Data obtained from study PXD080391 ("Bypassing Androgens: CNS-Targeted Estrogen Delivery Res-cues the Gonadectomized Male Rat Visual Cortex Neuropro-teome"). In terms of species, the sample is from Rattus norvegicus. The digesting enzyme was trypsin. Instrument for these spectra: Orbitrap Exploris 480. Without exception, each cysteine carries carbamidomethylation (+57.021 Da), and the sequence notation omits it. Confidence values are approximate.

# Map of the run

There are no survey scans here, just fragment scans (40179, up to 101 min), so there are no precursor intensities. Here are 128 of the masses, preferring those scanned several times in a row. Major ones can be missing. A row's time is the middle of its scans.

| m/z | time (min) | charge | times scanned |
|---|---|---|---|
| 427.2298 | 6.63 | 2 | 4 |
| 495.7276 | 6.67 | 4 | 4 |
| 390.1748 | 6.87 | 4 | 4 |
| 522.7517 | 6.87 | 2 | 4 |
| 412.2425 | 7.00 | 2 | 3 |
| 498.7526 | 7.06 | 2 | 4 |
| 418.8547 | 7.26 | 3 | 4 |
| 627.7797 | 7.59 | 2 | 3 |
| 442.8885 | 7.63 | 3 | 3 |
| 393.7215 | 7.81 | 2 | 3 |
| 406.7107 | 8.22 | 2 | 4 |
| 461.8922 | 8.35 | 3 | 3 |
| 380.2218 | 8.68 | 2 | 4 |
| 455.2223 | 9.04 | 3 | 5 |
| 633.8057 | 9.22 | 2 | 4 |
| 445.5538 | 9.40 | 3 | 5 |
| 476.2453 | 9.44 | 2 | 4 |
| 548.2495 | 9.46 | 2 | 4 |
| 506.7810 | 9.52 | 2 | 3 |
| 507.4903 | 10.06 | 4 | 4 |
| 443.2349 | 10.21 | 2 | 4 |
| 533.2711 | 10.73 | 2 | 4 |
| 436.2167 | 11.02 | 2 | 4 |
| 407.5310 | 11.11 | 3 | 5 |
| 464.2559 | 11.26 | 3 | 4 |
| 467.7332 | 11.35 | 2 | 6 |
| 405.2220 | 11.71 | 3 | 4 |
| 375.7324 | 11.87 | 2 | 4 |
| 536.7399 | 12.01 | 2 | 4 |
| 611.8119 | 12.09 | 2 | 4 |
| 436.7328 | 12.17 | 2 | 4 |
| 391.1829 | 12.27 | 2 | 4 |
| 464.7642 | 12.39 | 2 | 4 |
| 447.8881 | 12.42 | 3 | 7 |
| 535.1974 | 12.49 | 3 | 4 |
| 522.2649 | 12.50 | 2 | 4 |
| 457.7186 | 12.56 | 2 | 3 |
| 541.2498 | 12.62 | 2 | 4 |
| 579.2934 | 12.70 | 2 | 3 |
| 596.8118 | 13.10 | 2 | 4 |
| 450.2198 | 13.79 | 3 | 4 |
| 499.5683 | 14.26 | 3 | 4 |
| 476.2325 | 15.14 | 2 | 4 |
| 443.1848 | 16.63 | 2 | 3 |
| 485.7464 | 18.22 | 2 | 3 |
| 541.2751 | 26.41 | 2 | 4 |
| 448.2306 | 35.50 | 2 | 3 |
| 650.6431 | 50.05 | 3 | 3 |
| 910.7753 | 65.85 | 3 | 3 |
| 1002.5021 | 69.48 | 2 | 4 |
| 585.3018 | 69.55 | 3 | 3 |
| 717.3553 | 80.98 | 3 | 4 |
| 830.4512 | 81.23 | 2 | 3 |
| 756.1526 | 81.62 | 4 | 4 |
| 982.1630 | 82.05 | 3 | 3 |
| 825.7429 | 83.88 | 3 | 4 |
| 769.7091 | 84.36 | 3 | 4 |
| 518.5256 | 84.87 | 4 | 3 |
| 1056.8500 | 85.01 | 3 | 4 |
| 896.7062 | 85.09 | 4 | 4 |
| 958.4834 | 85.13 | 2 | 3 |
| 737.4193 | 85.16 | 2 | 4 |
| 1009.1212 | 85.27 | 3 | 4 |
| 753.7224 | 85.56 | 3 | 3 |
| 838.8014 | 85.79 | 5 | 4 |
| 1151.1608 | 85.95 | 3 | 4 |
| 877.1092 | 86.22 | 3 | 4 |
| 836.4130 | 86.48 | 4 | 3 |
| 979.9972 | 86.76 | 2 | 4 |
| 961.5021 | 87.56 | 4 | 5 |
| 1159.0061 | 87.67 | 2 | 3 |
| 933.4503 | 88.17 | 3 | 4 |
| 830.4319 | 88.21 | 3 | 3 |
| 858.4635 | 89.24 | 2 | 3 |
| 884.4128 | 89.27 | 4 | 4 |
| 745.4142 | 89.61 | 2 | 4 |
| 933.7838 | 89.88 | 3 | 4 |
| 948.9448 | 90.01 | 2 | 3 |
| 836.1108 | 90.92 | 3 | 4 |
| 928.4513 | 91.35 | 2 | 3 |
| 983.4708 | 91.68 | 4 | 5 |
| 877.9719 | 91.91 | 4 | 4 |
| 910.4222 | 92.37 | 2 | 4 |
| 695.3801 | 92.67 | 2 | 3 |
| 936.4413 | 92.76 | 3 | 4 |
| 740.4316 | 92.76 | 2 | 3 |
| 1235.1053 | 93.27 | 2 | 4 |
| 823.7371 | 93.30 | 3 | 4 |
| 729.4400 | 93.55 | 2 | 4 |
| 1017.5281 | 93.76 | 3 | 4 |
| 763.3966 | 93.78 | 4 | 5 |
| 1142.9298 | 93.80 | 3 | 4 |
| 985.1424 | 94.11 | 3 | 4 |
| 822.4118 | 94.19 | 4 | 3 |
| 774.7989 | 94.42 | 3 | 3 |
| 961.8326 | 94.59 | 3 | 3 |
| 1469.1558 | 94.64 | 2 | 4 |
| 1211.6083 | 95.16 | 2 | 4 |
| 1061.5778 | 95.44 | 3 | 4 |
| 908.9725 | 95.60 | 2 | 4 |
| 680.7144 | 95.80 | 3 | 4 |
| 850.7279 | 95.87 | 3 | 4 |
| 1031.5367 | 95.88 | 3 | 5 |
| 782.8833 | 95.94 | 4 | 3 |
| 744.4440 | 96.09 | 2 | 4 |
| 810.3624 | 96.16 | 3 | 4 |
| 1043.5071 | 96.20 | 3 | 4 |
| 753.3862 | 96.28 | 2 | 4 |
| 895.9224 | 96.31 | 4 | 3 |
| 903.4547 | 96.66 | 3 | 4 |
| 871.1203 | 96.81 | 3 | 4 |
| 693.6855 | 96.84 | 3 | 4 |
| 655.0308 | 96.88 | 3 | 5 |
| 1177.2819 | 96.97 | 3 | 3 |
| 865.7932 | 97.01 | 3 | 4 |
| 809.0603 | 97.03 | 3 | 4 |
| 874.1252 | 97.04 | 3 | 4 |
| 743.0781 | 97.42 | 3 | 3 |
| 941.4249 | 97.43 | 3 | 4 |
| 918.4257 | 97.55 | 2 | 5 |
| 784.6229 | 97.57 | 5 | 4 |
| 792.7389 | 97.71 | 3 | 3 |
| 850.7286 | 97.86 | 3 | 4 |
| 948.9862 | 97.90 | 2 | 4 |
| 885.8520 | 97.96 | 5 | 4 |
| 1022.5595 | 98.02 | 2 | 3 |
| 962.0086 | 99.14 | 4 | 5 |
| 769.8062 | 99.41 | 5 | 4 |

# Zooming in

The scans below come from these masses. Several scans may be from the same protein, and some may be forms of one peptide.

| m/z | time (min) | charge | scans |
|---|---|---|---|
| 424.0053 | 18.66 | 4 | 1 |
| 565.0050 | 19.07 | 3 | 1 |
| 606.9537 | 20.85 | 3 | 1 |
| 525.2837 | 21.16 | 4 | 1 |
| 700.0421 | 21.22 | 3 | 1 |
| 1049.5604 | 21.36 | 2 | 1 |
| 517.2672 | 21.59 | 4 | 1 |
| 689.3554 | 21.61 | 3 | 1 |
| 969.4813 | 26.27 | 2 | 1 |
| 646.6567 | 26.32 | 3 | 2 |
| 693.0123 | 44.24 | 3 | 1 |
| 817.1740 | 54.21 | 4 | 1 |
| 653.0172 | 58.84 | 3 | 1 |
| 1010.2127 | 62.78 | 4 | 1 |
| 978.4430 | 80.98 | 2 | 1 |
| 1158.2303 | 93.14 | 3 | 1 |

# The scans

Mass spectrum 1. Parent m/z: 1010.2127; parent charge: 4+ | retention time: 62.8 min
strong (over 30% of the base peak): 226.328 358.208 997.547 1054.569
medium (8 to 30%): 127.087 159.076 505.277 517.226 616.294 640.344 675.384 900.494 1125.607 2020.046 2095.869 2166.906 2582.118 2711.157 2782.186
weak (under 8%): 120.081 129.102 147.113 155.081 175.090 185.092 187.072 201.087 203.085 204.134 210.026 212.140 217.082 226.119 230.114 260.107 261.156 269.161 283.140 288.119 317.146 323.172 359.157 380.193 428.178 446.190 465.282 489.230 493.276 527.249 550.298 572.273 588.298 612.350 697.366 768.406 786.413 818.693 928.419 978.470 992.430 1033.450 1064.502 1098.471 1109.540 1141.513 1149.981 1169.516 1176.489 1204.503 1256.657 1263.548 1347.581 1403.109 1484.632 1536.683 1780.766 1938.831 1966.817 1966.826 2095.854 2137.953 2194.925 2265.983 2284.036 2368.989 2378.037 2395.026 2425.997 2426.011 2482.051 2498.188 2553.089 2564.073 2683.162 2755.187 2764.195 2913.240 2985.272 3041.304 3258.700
Ranked matches:
#1 TGASEAVPSEGKGELEHSQQEEDGEEAMAGPPQGLFPGGK [0.90]
Matched peaks: 147.113 -> y1, 204.134 -> y2, 261.156 -> y3, 358.208 -> y4, 505.277 -> y5, 675.384 -> y7, 900.494 -> y9, 997.547 -> y10, 1054.569 -> y11, 1125.607 -> y12, 1256.657 -> y13, 1141.513 -> y33 3+, 159.076 -> b2, 230.114 -> b3, 317.146 -> b4, 446.190 -> b5, 517.226 -> b6, 616.294 -> b7, 2582.118 -> b25, 2711.157 -> b26, 2782.186 -> b27, 2913.240 -> b28, 3041.304 -> b30, 129.102 -> y1-H2O, 786.413 -> y8-NH3, 428.178 -> b5-H2O, 2378.037 -> b23-H2O, 2764.195 -> b27-H2O, 489.230 -> a6, 588.298 -> a7, 2683.162 -> a26, 127.087 -> internal GP-CO, 155.081 -> internal GP, 175.090 -> internal AM-CO, 185.092 -> internal PS, 187.072 -> internal EG, 201.087 -> internal EA, 203.085 -> internal AM, 217.082 -> internal SE, 226.119 -> internal PQ, 260.107 -> internal MAG, 283.140 -> internal PQG, 288.119 -> internal ASE, 323.172 -> internal PPQ, 359.157 -> internal ASEA, 380.193 -> internal LEH, 493.276 -> internal PPQGL, 640.344 -> internal PPQGLF, 120.081 -> immonium F

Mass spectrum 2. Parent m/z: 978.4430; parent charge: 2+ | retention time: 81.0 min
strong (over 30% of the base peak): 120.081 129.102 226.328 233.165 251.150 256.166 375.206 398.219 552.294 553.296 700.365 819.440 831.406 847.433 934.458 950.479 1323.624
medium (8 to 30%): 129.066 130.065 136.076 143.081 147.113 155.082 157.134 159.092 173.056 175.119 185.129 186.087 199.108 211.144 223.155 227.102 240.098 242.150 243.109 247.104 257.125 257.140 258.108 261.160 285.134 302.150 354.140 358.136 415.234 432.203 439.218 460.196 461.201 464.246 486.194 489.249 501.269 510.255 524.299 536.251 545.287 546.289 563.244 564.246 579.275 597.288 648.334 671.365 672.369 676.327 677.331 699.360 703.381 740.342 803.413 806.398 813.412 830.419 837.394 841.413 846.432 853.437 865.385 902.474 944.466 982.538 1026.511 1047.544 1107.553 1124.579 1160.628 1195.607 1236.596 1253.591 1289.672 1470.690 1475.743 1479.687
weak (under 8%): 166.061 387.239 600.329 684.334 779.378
Ranked matches:
#1 DGGQQFSEEFQTLNPMK [0.90]
Matched peaks: 147.113 -> y1, 375.206 -> y3, 489.249 -> y4, 703.381 -> y6, 1107.553 -> y9, 1236.596 -> y10, 1323.624 -> y11, 1470.690 -> y12, 173.056 -> b2, 358.136 -> b4, 486.194 -> b5, 129.102 -> y1-H2O, 120.081 -> immonium F

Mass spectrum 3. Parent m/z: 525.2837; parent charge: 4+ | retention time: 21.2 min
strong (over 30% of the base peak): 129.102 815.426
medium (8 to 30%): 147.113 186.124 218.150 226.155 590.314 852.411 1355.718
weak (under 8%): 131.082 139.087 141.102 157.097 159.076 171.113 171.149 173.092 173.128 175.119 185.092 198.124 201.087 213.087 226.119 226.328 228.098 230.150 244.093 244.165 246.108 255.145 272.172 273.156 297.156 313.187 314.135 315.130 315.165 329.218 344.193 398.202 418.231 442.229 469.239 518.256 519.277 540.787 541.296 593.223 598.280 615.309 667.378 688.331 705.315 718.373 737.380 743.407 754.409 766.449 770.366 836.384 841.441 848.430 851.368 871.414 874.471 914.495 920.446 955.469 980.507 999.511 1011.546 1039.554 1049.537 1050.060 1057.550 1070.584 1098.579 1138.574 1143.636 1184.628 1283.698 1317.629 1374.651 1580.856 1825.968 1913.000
Ranked matches:
#1 GKSASSPKPDTKVPQATAEAK [0.99]
Matched peaks: 147.113 -> y1, 218.150 -> y2, 418.231 -> y4, 519.277 -> y5, 590.314 -> y6, 718.373 -> y7, 815.426 -> y8, 914.495 -> y9, 1143.636 -> y11, 1355.718 -> y13, 1580.856 -> y15, 1825.968 -> y18, 1913.000 -> y19, 186.124 -> b2, 273.156 -> b3, 344.193 -> b4, 518.256 -> b6, 615.309 -> b7, 743.407 -> b8, 1184.628 -> b12, 1283.698 -> b13, 129.102 -> y1-H2O, 255.145 -> b3-H2O, 598.280 -> b7-NH3, 469.239 -> b10-H2O 2+, 228.098 -> internal SAS-H2O, 246.108 -> internal SAS, 297.156 -> internal PQA, 313.187 -> internal SPK, 314.135 -> internal PDT, 329.218 -> internal TKV, 398.202 -> internal PQAT, 442.229 -> internal KPDT, 541.296 -> internal PDTKV, 667.378 -> internal PKPDTK

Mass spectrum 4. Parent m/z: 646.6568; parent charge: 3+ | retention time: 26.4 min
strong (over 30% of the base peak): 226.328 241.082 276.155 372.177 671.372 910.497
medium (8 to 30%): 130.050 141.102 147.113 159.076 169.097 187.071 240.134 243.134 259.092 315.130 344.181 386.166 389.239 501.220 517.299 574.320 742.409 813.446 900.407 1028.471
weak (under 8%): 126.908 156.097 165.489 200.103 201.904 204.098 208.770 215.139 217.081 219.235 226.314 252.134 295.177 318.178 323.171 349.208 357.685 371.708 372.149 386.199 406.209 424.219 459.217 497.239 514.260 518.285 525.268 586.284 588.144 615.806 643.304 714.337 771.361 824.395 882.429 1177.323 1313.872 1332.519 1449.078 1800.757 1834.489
Ranked matches:
#1 DAQAEKQEQPAAPGPATTK [0.98]
Matched peaks: 147.113 -> y1, 349.208 -> y3, 517.299 -> y5, 574.320 -> y6, 671.372 -> y7, 742.409 -> y8, 371.708 -> y8 2+, 813.446 -> y9, 910.497 -> y10, 187.071 -> b2, 315.130 -> b3, 386.166 -> b4, 643.304 -> b6, 771.361 -> b7, 900.407 -> b8, 1028.471 -> b9, 159.076 -> a2, 240.134 -> internal PAA, 252.134 -> internal PGP, 323.171 -> internal APGP, 424.219 -> internal PGPAT, 514.260 -> internal KQEQ, 525.268 -> internal PGPATT

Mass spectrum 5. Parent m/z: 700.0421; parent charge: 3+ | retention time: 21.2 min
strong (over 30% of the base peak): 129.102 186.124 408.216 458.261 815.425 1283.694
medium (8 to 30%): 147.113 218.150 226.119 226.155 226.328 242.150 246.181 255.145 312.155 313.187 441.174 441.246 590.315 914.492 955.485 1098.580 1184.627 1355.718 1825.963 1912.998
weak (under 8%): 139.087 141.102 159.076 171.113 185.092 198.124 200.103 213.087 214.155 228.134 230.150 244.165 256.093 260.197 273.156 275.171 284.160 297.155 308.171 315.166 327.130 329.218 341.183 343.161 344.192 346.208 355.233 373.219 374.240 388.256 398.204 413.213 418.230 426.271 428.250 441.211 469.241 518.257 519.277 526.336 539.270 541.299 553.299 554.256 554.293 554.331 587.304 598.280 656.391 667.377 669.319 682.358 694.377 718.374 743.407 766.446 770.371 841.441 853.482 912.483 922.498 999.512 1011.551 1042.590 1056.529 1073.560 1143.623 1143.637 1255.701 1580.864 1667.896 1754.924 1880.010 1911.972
The same neutral mass as scan 3, in a different charge state and at about the same time. Shared peaks include scan 3's y7, y8, y9, y11, y13, y15, y18 and y19.
Ranked matches:
#1 GKSASSPKPDTKVPQATAEAK [0.99]
Matched peaks: 147.113 -> y1, 218.150 -> y2, 418.230 -> y4, 519.277 -> y5, 590.315 -> y6, 718.374 -> y7, 815.425 -> y8, 408.216 -> y8 2+, 914.492 -> y9, 1042.590 -> y10, 1143.637 -> y11, 1355.718 -> y13, 1580.864 -> y15, 1667.896 -> y16, 1754.924 -> y17, 1825.963 -> y18, 1912.998 -> y19, 186.124 -> b2, 273.156 -> b3, 344.192 -> b4, 518.257 -> b6, 743.407 -> b8, 955.485 -> b10, 1056.529 -> b11, 1184.627 -> b12, 1283.694 -> b13, 129.102 -> y1-H2O, 255.145 -> b3-H2O, 413.213 -> b5-H2O, 598.280 -> b7-NH3, 469.241 -> b10-H2O 2+, 682.358 -> b14-NH3 2+, 1255.701 -> a13, 159.076 -> internal SA, 185.092 -> internal SP, 198.124 -> internal PQ-CO, 200.103 -> internal QA, 213.087 -> internal PD, 226.119 -> internal PQ, 226.155 -> internal PK, 230.150 -> internal TK, 297.155 -> internal PQA, 313.187 -> internal SPK, 329.218 -> internal TKV, 341.183 -> internal KPD, 343.161 -> internal ASSP, 398.204 -> internal PQAT, 426.271 -> internal TKVP, 541.299 -> internal PDTKV, 667.377 -> internal PKPDTK

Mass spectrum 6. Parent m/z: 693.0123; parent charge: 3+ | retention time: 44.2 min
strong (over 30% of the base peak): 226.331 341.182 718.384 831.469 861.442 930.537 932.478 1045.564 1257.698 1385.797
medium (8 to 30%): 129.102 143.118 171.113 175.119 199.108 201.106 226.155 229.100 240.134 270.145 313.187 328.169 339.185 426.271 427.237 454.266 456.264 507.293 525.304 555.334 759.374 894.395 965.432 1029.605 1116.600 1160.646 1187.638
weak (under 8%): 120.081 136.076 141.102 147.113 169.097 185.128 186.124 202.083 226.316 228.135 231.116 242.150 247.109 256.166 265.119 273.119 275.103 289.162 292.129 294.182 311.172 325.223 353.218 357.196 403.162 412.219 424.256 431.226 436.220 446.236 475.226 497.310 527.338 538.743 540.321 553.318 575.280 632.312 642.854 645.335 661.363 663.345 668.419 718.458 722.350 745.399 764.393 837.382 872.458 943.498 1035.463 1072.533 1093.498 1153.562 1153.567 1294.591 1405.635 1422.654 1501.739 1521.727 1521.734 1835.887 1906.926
Ranked matches:
#1 VAASNIVQMKDDHDKMFK [0.90]
Matched peaks: 147.113 -> y1, 294.182 -> y2, 553.318 -> y4, 1035.463 -> y8, 1294.591 -> y10, 1422.654 -> y11, 1521.727 -> y12, 1835.887 -> y15, 1906.926 -> y16, 171.113 -> b2, 242.150 -> b3, 129.102 -> y1-H2O, 1405.635 -> y11-NH3, 311.172 -> b4-H2O, 143.118 -> a2, 120.081 -> immonium F
Probable co-eluting peptide: TPAALAPTNLSSSR (2+), giving 175.119 -> y1, 199.108 -> b2, 270.145 -> b3, 341.182 -> b4, 436.220 -> y4, 454.266 -> b5, 525.304 -> b6, 663.345 -> y6, 764.393 -> y7, 861.442 -> y8, 932.478 -> y9, 1045.564 -> y10, 1116.600 -> y11, 1187.638 -> y12

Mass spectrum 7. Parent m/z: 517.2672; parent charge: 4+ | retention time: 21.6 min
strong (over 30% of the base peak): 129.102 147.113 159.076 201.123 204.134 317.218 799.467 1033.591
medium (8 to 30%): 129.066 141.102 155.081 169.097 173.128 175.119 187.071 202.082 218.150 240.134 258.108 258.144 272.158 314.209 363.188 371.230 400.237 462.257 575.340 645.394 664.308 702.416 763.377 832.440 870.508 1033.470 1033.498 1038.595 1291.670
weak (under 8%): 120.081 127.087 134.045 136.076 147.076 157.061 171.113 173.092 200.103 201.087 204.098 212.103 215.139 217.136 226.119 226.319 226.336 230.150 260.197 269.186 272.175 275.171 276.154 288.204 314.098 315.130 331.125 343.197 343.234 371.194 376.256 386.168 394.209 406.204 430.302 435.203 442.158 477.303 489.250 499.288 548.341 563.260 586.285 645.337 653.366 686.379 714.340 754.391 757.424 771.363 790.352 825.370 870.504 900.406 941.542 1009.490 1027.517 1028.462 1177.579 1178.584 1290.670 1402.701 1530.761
Relative to scan 4, this peptide measures about 128.09 Da heavier. The peaks in common include that scan's b2, b3, b4, b7, b8, b9 and y1. Shifted by that mass: scan 4's y3 to 477.303 (y4 here), y5 to 645.394 (y6 here), y6 to 702.416 (y7 here), y7 to 799.467 (y8 here), y8 to 870.504 (y9 here).
Ranked matches:
#1 DAQAEKQEQPAAPGPATTKK [0.99]
Matched peaks: 147.113 -> y1, 376.256 -> y3, 477.303 -> y4, 548.341 -> y5, 645.394 -> y6, 702.416 -> y7, 799.467 -> y8, 400.237 -> y8 2+, 870.504 -> y9, 941.542 -> y10, 1038.595 -> y11, 187.071 -> b2, 315.130 -> b3, 386.168 -> b4, 771.363 -> b7, 900.406 -> b8, 1028.462 -> b9, 563.260 -> b10 2+, 129.102 -> y1-H2O, 230.150 -> y4-H2O 2+, 343.197 -> y7-NH3 2+, 832.440 -> y16-NH3 2+, 159.076 -> a2, 226.119 -> internal APG, 240.134 -> internal PAA, 371.194 -> internal PATT, 394.209 -> internal PAAPG, 499.288 -> internal PATTK

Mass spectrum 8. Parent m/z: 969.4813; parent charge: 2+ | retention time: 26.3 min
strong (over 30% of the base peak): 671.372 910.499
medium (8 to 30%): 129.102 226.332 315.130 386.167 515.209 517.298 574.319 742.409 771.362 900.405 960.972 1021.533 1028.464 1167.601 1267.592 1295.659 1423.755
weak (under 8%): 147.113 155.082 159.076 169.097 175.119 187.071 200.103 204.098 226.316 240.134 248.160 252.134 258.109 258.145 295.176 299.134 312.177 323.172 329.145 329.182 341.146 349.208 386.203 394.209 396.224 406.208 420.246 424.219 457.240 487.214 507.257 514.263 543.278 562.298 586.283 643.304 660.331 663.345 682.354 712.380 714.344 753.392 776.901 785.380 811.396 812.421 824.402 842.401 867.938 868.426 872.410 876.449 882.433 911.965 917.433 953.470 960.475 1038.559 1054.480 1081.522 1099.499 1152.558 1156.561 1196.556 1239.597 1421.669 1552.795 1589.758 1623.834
The same neutral mass as scan 4, at another charge and at about the same time. Shared peaks include scan 4's b9, y1, y3, y5, y6, y7, y8 and y10.
Ranked matches:
#1 DAQAEKQEQPAAPGPATTK [0.99]
Matched peaks: 147.113 -> y1, 248.160 -> y2, 349.208 -> y3, 420.246 -> y4, 517.298 -> y5, 574.319 -> y6, 671.372 -> y7, 742.409 -> y8, 910.499 -> y10, 1038.559 -> y11, 1167.601 -> y12, 1295.659 -> y13, 1423.755 -> y14, 712.380 -> y14 2+, 1552.795 -> y15, 776.901 -> y15 2+, 1623.834 -> y16, 812.421 -> y16 2+, 876.449 -> y17 2+, 911.965 -> y18 2+, 187.071 -> b2, 315.130 -> b3, 386.167 -> b4, 515.209 -> b5, 643.304 -> b6, 771.362 -> b7, 900.405 -> b8, 1028.464 -> b9, 1196.556 -> b11, 1267.592 -> b12, 1421.669 -> b14, 1589.758 -> b16, 129.102 -> y1-H2O, 1021.533 -> y11-NH3, 867.938 -> y17-NH3 2+, 159.076 -> a2, 487.214 -> a5, 872.410 -> a8, 1239.597 -> a12, 960.475 -> parent-H2O 2+, 960.972 -> parent-NH3 2+, 155.082 -> internal PG, 169.097 -> internal PA, 200.103 -> internal AQ, 240.134 -> internal PAA, 252.134 -> internal PGP, 258.109 -> internal QE, 258.145 -> internal EK, 323.172 -> internal APGP, 329.145 -> internal QAE, 329.182 -> internal AEK, 386.203 -> internal EKQ, 394.209 -> internal PAAPG, 424.219 -> internal PGPAT, 457.240 -> internal QAEK, 514.263 -> internal KQEQ

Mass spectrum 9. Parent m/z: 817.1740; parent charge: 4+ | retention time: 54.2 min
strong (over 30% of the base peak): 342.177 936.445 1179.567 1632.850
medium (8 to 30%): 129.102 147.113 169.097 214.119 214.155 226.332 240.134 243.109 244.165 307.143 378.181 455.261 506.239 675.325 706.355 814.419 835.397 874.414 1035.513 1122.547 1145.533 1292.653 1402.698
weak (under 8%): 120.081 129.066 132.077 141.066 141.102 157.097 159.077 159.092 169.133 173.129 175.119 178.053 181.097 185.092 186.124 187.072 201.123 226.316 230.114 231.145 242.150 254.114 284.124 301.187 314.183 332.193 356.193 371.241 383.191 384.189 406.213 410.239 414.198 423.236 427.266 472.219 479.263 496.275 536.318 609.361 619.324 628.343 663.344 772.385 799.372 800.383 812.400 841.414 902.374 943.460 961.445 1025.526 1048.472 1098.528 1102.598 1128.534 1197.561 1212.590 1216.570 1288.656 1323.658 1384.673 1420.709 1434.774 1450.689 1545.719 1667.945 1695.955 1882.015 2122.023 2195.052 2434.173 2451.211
Ranked matches:
#1 ADPVLLNNHSNLKPAPTVPAAPSSPDTTSEPK [0.90]
Matched peaks: 147.113 -> y1, 244.165 -> y2, 874.414 -> y8, 961.445 -> y9, 1048.472 -> y10, 1145.533 -> y11, 1216.570 -> y12, 1384.673 -> y14, 841.414 -> y17 2+, 187.072 -> b2, 284.124 -> b3, 383.191 -> b4, 496.275 -> b5, 609.361 -> b6, 1288.656 -> b12, 1882.015 -> b18, 129.102 -> y1-H2O, 472.219 -> y9-H2O 2+, 159.077 -> a2
Probable co-eluting peptide: VNQIGSVTESLQACK (2+), giving 214.119 -> b2, 307.143 -> y2, 342.177 -> b3, 378.181 -> y3, 455.261 -> b4, 506.239 -> y4, 619.324 -> y5, 706.355 -> y6, 835.397 -> y7, 936.445 -> y8, 1035.513 -> y9, 1122.547 -> y10, 1179.567 -> y11, 1292.653 -> y12, 1420.709 -> y13

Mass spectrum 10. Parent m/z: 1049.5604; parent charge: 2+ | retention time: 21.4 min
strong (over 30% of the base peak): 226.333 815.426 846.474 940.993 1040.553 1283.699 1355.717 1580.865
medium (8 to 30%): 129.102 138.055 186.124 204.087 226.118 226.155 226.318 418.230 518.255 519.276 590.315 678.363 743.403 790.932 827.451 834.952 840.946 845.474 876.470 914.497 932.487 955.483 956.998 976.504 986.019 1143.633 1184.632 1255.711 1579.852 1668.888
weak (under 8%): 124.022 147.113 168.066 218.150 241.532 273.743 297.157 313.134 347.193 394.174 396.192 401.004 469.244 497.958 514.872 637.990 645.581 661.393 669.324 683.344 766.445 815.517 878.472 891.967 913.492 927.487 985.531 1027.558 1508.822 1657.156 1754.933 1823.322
The same neutral mass as scan 3, at another charge and at about the same time. Shared peaks include that scan's y4, y5, y6, y8, y9, y11, y13 and y15.
Ranked matches:
#1 GKSASSPKPDTKVPQATAEAK [0.99]
Matched peaks: 147.113 -> y1, 218.150 -> y2, 347.193 -> y3, 418.230 -> y4, 519.276 -> y5, 590.315 -> y6, 815.426 -> y8, 914.497 -> y9, 1143.633 -> y11, 1355.717 -> y13, 678.363 -> y13 2+, 1580.865 -> y15, 790.932 -> y15 2+, 1754.933 -> y17, 913.492 -> y18 2+, 956.998 -> y19 2+, 186.124 -> b2, 518.255 -> b6, 743.403 -> b8, 955.483 -> b10, 1184.632 -> b12, 1283.699 -> b13, 1508.822 -> b15, 1579.852 -> b16, 840.946 -> b17 2+, 876.470 -> b18 2+, 940.993 -> b19 2+, 976.504 -> b20 2+, 129.102 -> y1-H2O, 469.244 -> b10-H2O 2+, 932.487 -> b19-NH3 2+, 927.487 -> a10, 1040.553 -> parent-H2O 2+, 226.118 -> internal PQ, 226.155 -> internal PK, 297.157 -> internal PQA

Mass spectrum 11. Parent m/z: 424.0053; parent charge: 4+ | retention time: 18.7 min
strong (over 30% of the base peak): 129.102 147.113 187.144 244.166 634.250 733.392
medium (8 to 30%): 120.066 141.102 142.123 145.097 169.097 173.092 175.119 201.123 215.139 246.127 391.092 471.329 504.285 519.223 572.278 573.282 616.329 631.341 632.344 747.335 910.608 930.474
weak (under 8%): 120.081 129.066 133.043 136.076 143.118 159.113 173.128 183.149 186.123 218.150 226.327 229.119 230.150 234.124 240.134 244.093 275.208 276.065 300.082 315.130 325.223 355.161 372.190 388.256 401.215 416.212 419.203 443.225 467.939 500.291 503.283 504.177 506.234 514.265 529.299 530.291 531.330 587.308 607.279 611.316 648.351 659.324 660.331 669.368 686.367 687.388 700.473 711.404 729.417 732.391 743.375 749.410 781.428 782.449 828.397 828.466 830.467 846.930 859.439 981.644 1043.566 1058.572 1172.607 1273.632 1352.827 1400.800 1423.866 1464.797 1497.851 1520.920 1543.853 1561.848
Ranked matches:
#1 ATPAADGKAPLTKPVKK [0.90]
Matched peaks: 147.113 -> y1, 275.208 -> y2, 471.329 -> y4, 700.473 -> y6, 910.608 -> y8, 981.644 -> y9, 1352.827 -> y13, 1423.866 -> y14, 1520.920 -> y15, 173.092 -> b2, 129.102 -> y1-H2O, 1400.800 -> b15-H2O, 145.097 -> a2
Probable co-eluting peptide: LTQDAVAK (2+), giving 215.139 -> b2, 218.150 -> y2, 388.256 -> y4, 503.283 -> y5, 631.341 -> y6, 732.391 -> y7

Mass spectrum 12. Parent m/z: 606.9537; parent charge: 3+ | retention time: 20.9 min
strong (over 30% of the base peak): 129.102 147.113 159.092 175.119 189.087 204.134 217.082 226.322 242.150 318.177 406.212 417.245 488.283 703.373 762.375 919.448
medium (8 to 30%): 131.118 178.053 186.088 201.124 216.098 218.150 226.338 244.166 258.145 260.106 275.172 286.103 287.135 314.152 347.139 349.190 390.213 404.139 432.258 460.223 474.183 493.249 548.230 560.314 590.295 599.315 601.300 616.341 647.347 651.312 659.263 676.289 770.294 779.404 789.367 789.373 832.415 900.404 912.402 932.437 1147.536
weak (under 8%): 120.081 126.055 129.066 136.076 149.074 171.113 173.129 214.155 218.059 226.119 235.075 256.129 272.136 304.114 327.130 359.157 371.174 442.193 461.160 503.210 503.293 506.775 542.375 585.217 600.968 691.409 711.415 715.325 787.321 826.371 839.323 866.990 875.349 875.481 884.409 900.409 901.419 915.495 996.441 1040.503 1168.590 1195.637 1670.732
Ranked matches:
#1 IQKDDDGQSESQAVNGK [0.99]
Matched peaks: 147.113 -> y1, 204.134 -> y2, 318.177 -> y3, 417.245 -> y4, 488.283 -> y5, 616.341 -> y6, 703.373 -> y7, 832.415 -> y8, 919.448 -> y9, 460.223 -> y9 2+, 242.150 -> b2, 715.325 -> b6, 900.404 -> b8, 129.102 -> y1-H2O, 599.315 -> y6-NH3, 442.193 -> b8-NH3 2+, 214.155 -> a2, 286.103 -> internal SES-H2O, 287.135 -> internal SQA, 304.114 -> internal SES, 359.157 -> internal KDD, 474.183 -> internal KDDD

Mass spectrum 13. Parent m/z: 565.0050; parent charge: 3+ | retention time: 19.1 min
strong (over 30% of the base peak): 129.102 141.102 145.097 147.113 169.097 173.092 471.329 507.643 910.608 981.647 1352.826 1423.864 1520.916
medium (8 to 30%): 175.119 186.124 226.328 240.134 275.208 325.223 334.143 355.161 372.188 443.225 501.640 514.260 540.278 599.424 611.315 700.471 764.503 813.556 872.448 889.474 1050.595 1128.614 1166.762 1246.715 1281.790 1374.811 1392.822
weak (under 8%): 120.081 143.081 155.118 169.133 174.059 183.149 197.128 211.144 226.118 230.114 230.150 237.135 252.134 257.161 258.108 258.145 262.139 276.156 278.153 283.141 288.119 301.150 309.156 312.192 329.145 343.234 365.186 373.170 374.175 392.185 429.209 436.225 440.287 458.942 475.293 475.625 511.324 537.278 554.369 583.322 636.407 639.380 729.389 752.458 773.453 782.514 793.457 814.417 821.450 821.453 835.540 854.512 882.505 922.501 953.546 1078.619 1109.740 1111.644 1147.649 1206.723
The same neutral mass as scan 11, at another charge and at about the same time. Shared peaks include scan 11's y2, y4, y6, y8, y9, y13, y14 and y15.
Ranked matches:
#1 ATPAADGKAPLTKPVKK [0.99]
Matched peaks: 147.113 -> y1, 275.208 -> y2, 471.329 -> y4, 599.424 -> y5, 700.471 -> y6, 813.556 -> y7, 910.608 -> y8, 981.647 -> y9, 1109.740 -> y10, 1166.762 -> y11, 1281.790 -> y12, 1352.826 -> y13, 1423.864 -> y14, 475.293 -> y14 3+, 1520.916 -> y15, 507.643 -> y15 3+, 173.092 -> b2, 129.102 -> y1-H2O, 252.134 -> b3-H2O, 145.097 -> a2, 141.102 -> internal PA-CO, 143.081 -> internal AA, 169.097 -> internal PA, 169.133 -> internal PV-CO, 183.149 -> internal PL-CO, 186.124 -> internal GK, 197.128 -> internal PV, 211.144 -> internal PL, 230.150 -> internal TK, 240.134 -> internal PAA, 257.161 -> internal GKA, 258.108 -> internal AAD, 301.150 -> internal DGK, 312.192 -> internal PLT, 325.223 -> internal KPV, 343.234 -> internal LTK, 355.161 -> internal PAAD, 372.188 -> internal ADGK, 440.287 -> internal PLTK, 540.278 -> internal PAADGK, 636.407 -> internal PLTKPV, 475.625 -> y14 3+ 13C

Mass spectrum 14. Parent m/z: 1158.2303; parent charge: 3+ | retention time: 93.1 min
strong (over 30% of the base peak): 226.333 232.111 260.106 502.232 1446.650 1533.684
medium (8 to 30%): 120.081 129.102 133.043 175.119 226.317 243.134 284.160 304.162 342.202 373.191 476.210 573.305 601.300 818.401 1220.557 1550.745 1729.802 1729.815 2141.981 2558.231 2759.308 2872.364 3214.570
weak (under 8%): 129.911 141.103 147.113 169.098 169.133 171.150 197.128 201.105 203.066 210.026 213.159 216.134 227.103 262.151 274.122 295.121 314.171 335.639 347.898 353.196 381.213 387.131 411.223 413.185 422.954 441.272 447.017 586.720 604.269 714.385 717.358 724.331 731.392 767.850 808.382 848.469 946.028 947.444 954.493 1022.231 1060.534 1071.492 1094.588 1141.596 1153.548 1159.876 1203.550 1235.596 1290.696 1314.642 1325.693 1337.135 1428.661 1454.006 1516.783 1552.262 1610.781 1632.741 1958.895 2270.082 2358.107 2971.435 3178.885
Ranked matches:
#1 CVLEVISDSLSKPSPMPVSPECLETLQGDER [0.99]
Matched peaks: 175.119 -> y1, 304.162 -> y2, 476.210 -> y4, 604.269 -> y5, 717.358 -> y6, 818.401 -> y7, 947.444 -> y8, 1060.534 -> y9, 1220.557 -> y10, 1446.650 -> y12, 1533.684 -> y13, 1632.741 -> y14, 1729.802 -> y15, 2141.981 -> y19, 1071.492 -> y19 2+, 2270.082 -> y20, 1235.596 -> y22 2+, 2759.308 -> y25, 2872.364 -> y26, 2971.435 -> y27, 1550.745 -> y28 2+, 260.106 -> b2, 373.191 -> b3, 502.232 -> b4, 601.300 -> b5, 714.385 -> b6, 133.043 -> a1, 232.111 -> a2, 573.305 -> a5, 169.133 -> internal PV-CO, 197.128 -> internal PV, 203.066 -> internal SD, 213.159 -> internal VL, 216.134 -> internal SK, 227.103 -> internal PE, 243.134 -> internal LE, 274.122 -> internal CL, 284.160 -> internal PVS, 342.202 -> internal VLE, 381.213 -> internal PVSP, 387.131 -> internal PEC, 413.185 -> internal PSPM, 441.272 -> internal VLEV

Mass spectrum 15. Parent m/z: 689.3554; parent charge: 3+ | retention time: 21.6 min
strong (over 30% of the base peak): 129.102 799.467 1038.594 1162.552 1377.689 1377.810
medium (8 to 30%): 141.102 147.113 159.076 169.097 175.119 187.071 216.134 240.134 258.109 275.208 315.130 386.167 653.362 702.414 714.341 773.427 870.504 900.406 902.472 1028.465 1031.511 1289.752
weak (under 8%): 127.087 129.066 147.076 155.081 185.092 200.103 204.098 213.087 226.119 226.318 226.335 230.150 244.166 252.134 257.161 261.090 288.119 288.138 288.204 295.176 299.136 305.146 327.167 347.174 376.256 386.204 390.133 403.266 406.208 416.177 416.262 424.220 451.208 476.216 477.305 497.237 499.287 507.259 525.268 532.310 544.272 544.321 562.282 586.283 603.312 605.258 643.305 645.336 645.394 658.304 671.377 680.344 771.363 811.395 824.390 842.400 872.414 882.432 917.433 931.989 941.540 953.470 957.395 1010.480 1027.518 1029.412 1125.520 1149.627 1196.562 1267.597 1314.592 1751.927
Same neutral mass as scan 7, at another charge and at about the same time. The peaks in common include scan 7's y3, y4, y6, y7, y8, y9, y10 and y11.
Ranked matches:
#1 DAQAEKQEQPAAPGPATTKK [0.99]
Matched peaks: 147.113 -> y1, 275.208 -> y2, 376.256 -> y3, 477.305 -> y4, 645.394 -> y6, 702.414 -> y7, 799.467 -> y8, 870.504 -> y9, 941.540 -> y10, 1038.594 -> y11, 1751.927 -> y17, 187.071 -> b2, 315.130 -> b3, 386.167 -> b4, 643.305 -> b6, 771.363 -> b7, 900.406 -> b8, 1028.465 -> b9, 1125.520 -> b10, 1196.562 -> b11, 1267.597 -> b12, 129.102 -> y1-H2O, 230.150 -> y4-H2O 2+, 1149.627 -> y12-NH3, 931.989 -> y18-NH3 2+, 159.076 -> a2, 872.414 -> a8, 226.119 -> internal APG, 240.134 -> internal PAA, 252.134 -> internal PGP, 327.167 -> internal GPAT, 386.204 -> internal EKQ, 424.220 -> internal PGPAT, 499.287 -> internal PATTK, 525.268 -> internal PGPATT
Probable co-eluting peptide: SKMEEQTQQIR (2+), giving 175.119 -> y1, 216.134 -> b2, 288.204 -> y2, 347.174 -> b3, 416.262 -> y3, 476.216 -> b4, 544.321 -> y4, 605.258 -> b5, 773.427 -> y6, 902.472 -> y7, 1031.511 -> y8, 1162.552 -> y9

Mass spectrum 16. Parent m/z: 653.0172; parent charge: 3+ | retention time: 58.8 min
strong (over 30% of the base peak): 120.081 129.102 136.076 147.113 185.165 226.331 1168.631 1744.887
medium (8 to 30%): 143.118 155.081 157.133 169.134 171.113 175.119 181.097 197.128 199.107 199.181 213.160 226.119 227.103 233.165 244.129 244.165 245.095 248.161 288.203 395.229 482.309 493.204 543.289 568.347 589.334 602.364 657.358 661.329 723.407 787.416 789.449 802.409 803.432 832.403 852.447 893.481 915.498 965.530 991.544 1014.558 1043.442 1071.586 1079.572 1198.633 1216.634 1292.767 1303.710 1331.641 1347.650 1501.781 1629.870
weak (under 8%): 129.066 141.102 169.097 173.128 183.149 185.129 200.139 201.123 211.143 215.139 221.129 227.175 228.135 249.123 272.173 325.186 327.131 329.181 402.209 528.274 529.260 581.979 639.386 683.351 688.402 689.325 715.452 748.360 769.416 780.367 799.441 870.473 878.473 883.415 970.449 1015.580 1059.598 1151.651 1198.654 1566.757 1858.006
Ranked matches:
#1 VIDKDGIHNLENITFTK [0.99]
Matched peaks: 147.113 -> y1, 248.161 -> y2, 395.229 -> y3, 723.407 -> y6, 852.447 -> y7, 965.530 -> y8, 1079.572 -> y9, 1216.634 -> y10, 1629.870 -> y14, 1744.887 -> y15, 213.160 -> b2, 878.473 -> b8, 129.102 -> y1-H2O, 1198.633 -> y10-H2O, 185.165 -> a2, 329.181 -> internal NIT, 120.081 -> immonium F

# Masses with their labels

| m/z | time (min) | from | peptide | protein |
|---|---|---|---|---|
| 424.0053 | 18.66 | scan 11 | ATPAADGKAPLTKPVKK | Cend1 |
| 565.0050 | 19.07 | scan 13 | ATPAADGKAPLTKPVKK | Cend1 |
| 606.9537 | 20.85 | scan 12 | IQKDDDGQSESQAVNGK | Chga |
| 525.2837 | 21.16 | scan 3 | GKSASSPKPDTKVPQATAEAK | Cend1 |
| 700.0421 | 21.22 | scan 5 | GKSASSPKPDTKVPQATAEAK | Cend1 |
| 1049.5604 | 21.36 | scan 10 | GKSASSPKPDTKVPQATAEAK | Cend1 |
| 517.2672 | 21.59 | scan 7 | DAQAEKQEQPAAPGPATTKK | Cend1 |
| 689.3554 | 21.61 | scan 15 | DAQAEKQEQPAAPGPATTKK | Cend1 |
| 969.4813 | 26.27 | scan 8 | DAQAEKQEQPAAPGPATTK | Cend1 |
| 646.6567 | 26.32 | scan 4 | DAQAEKQEQPAAPGPATTK | Cend1 |
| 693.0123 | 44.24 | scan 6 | VAASNIVQMKDDHDKMFK | Psmb2 |
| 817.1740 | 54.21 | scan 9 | ADPVLLNNHSNLKPAPTVPAAPSSPDTTSEPK | Cend1 |
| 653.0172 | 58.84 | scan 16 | VIDKDGIHNLENITFTK | Psmb2 |
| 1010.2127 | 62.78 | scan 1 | TGASEAVPSEGKGELEHSQQEEDGEEAMAGPPQGLFPGGK | Chga |
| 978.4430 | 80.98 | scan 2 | DGGQQFSEEFQTLNPMK | Gstz1 |
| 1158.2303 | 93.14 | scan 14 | CVLEVISDSLSKPSPMPVSPECLETLQGDER | Chga |

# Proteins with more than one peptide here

- Scans 1, 12 and 14: 3 peptides of Chromogranin-A (Chga, P10354). These scans cover residues 35-65 and 278-334 of its 466 residues.
- Scans 3, 4, 5, 7, 8, 9, 10, 11, 13 and 15: 5 peptides of Cell cycle exit and neuronal differentiation protein 1 (Cend1, Q5FVI4). These scans cover residues 5-62 and 67-98 of its 149 residues.
- Scans 6 and 16: 2 peptides of Proteasome subunit beta type-2 (Psmb2, P40307). These scans cover residues 20-37 and 182-198 of its 201 residues.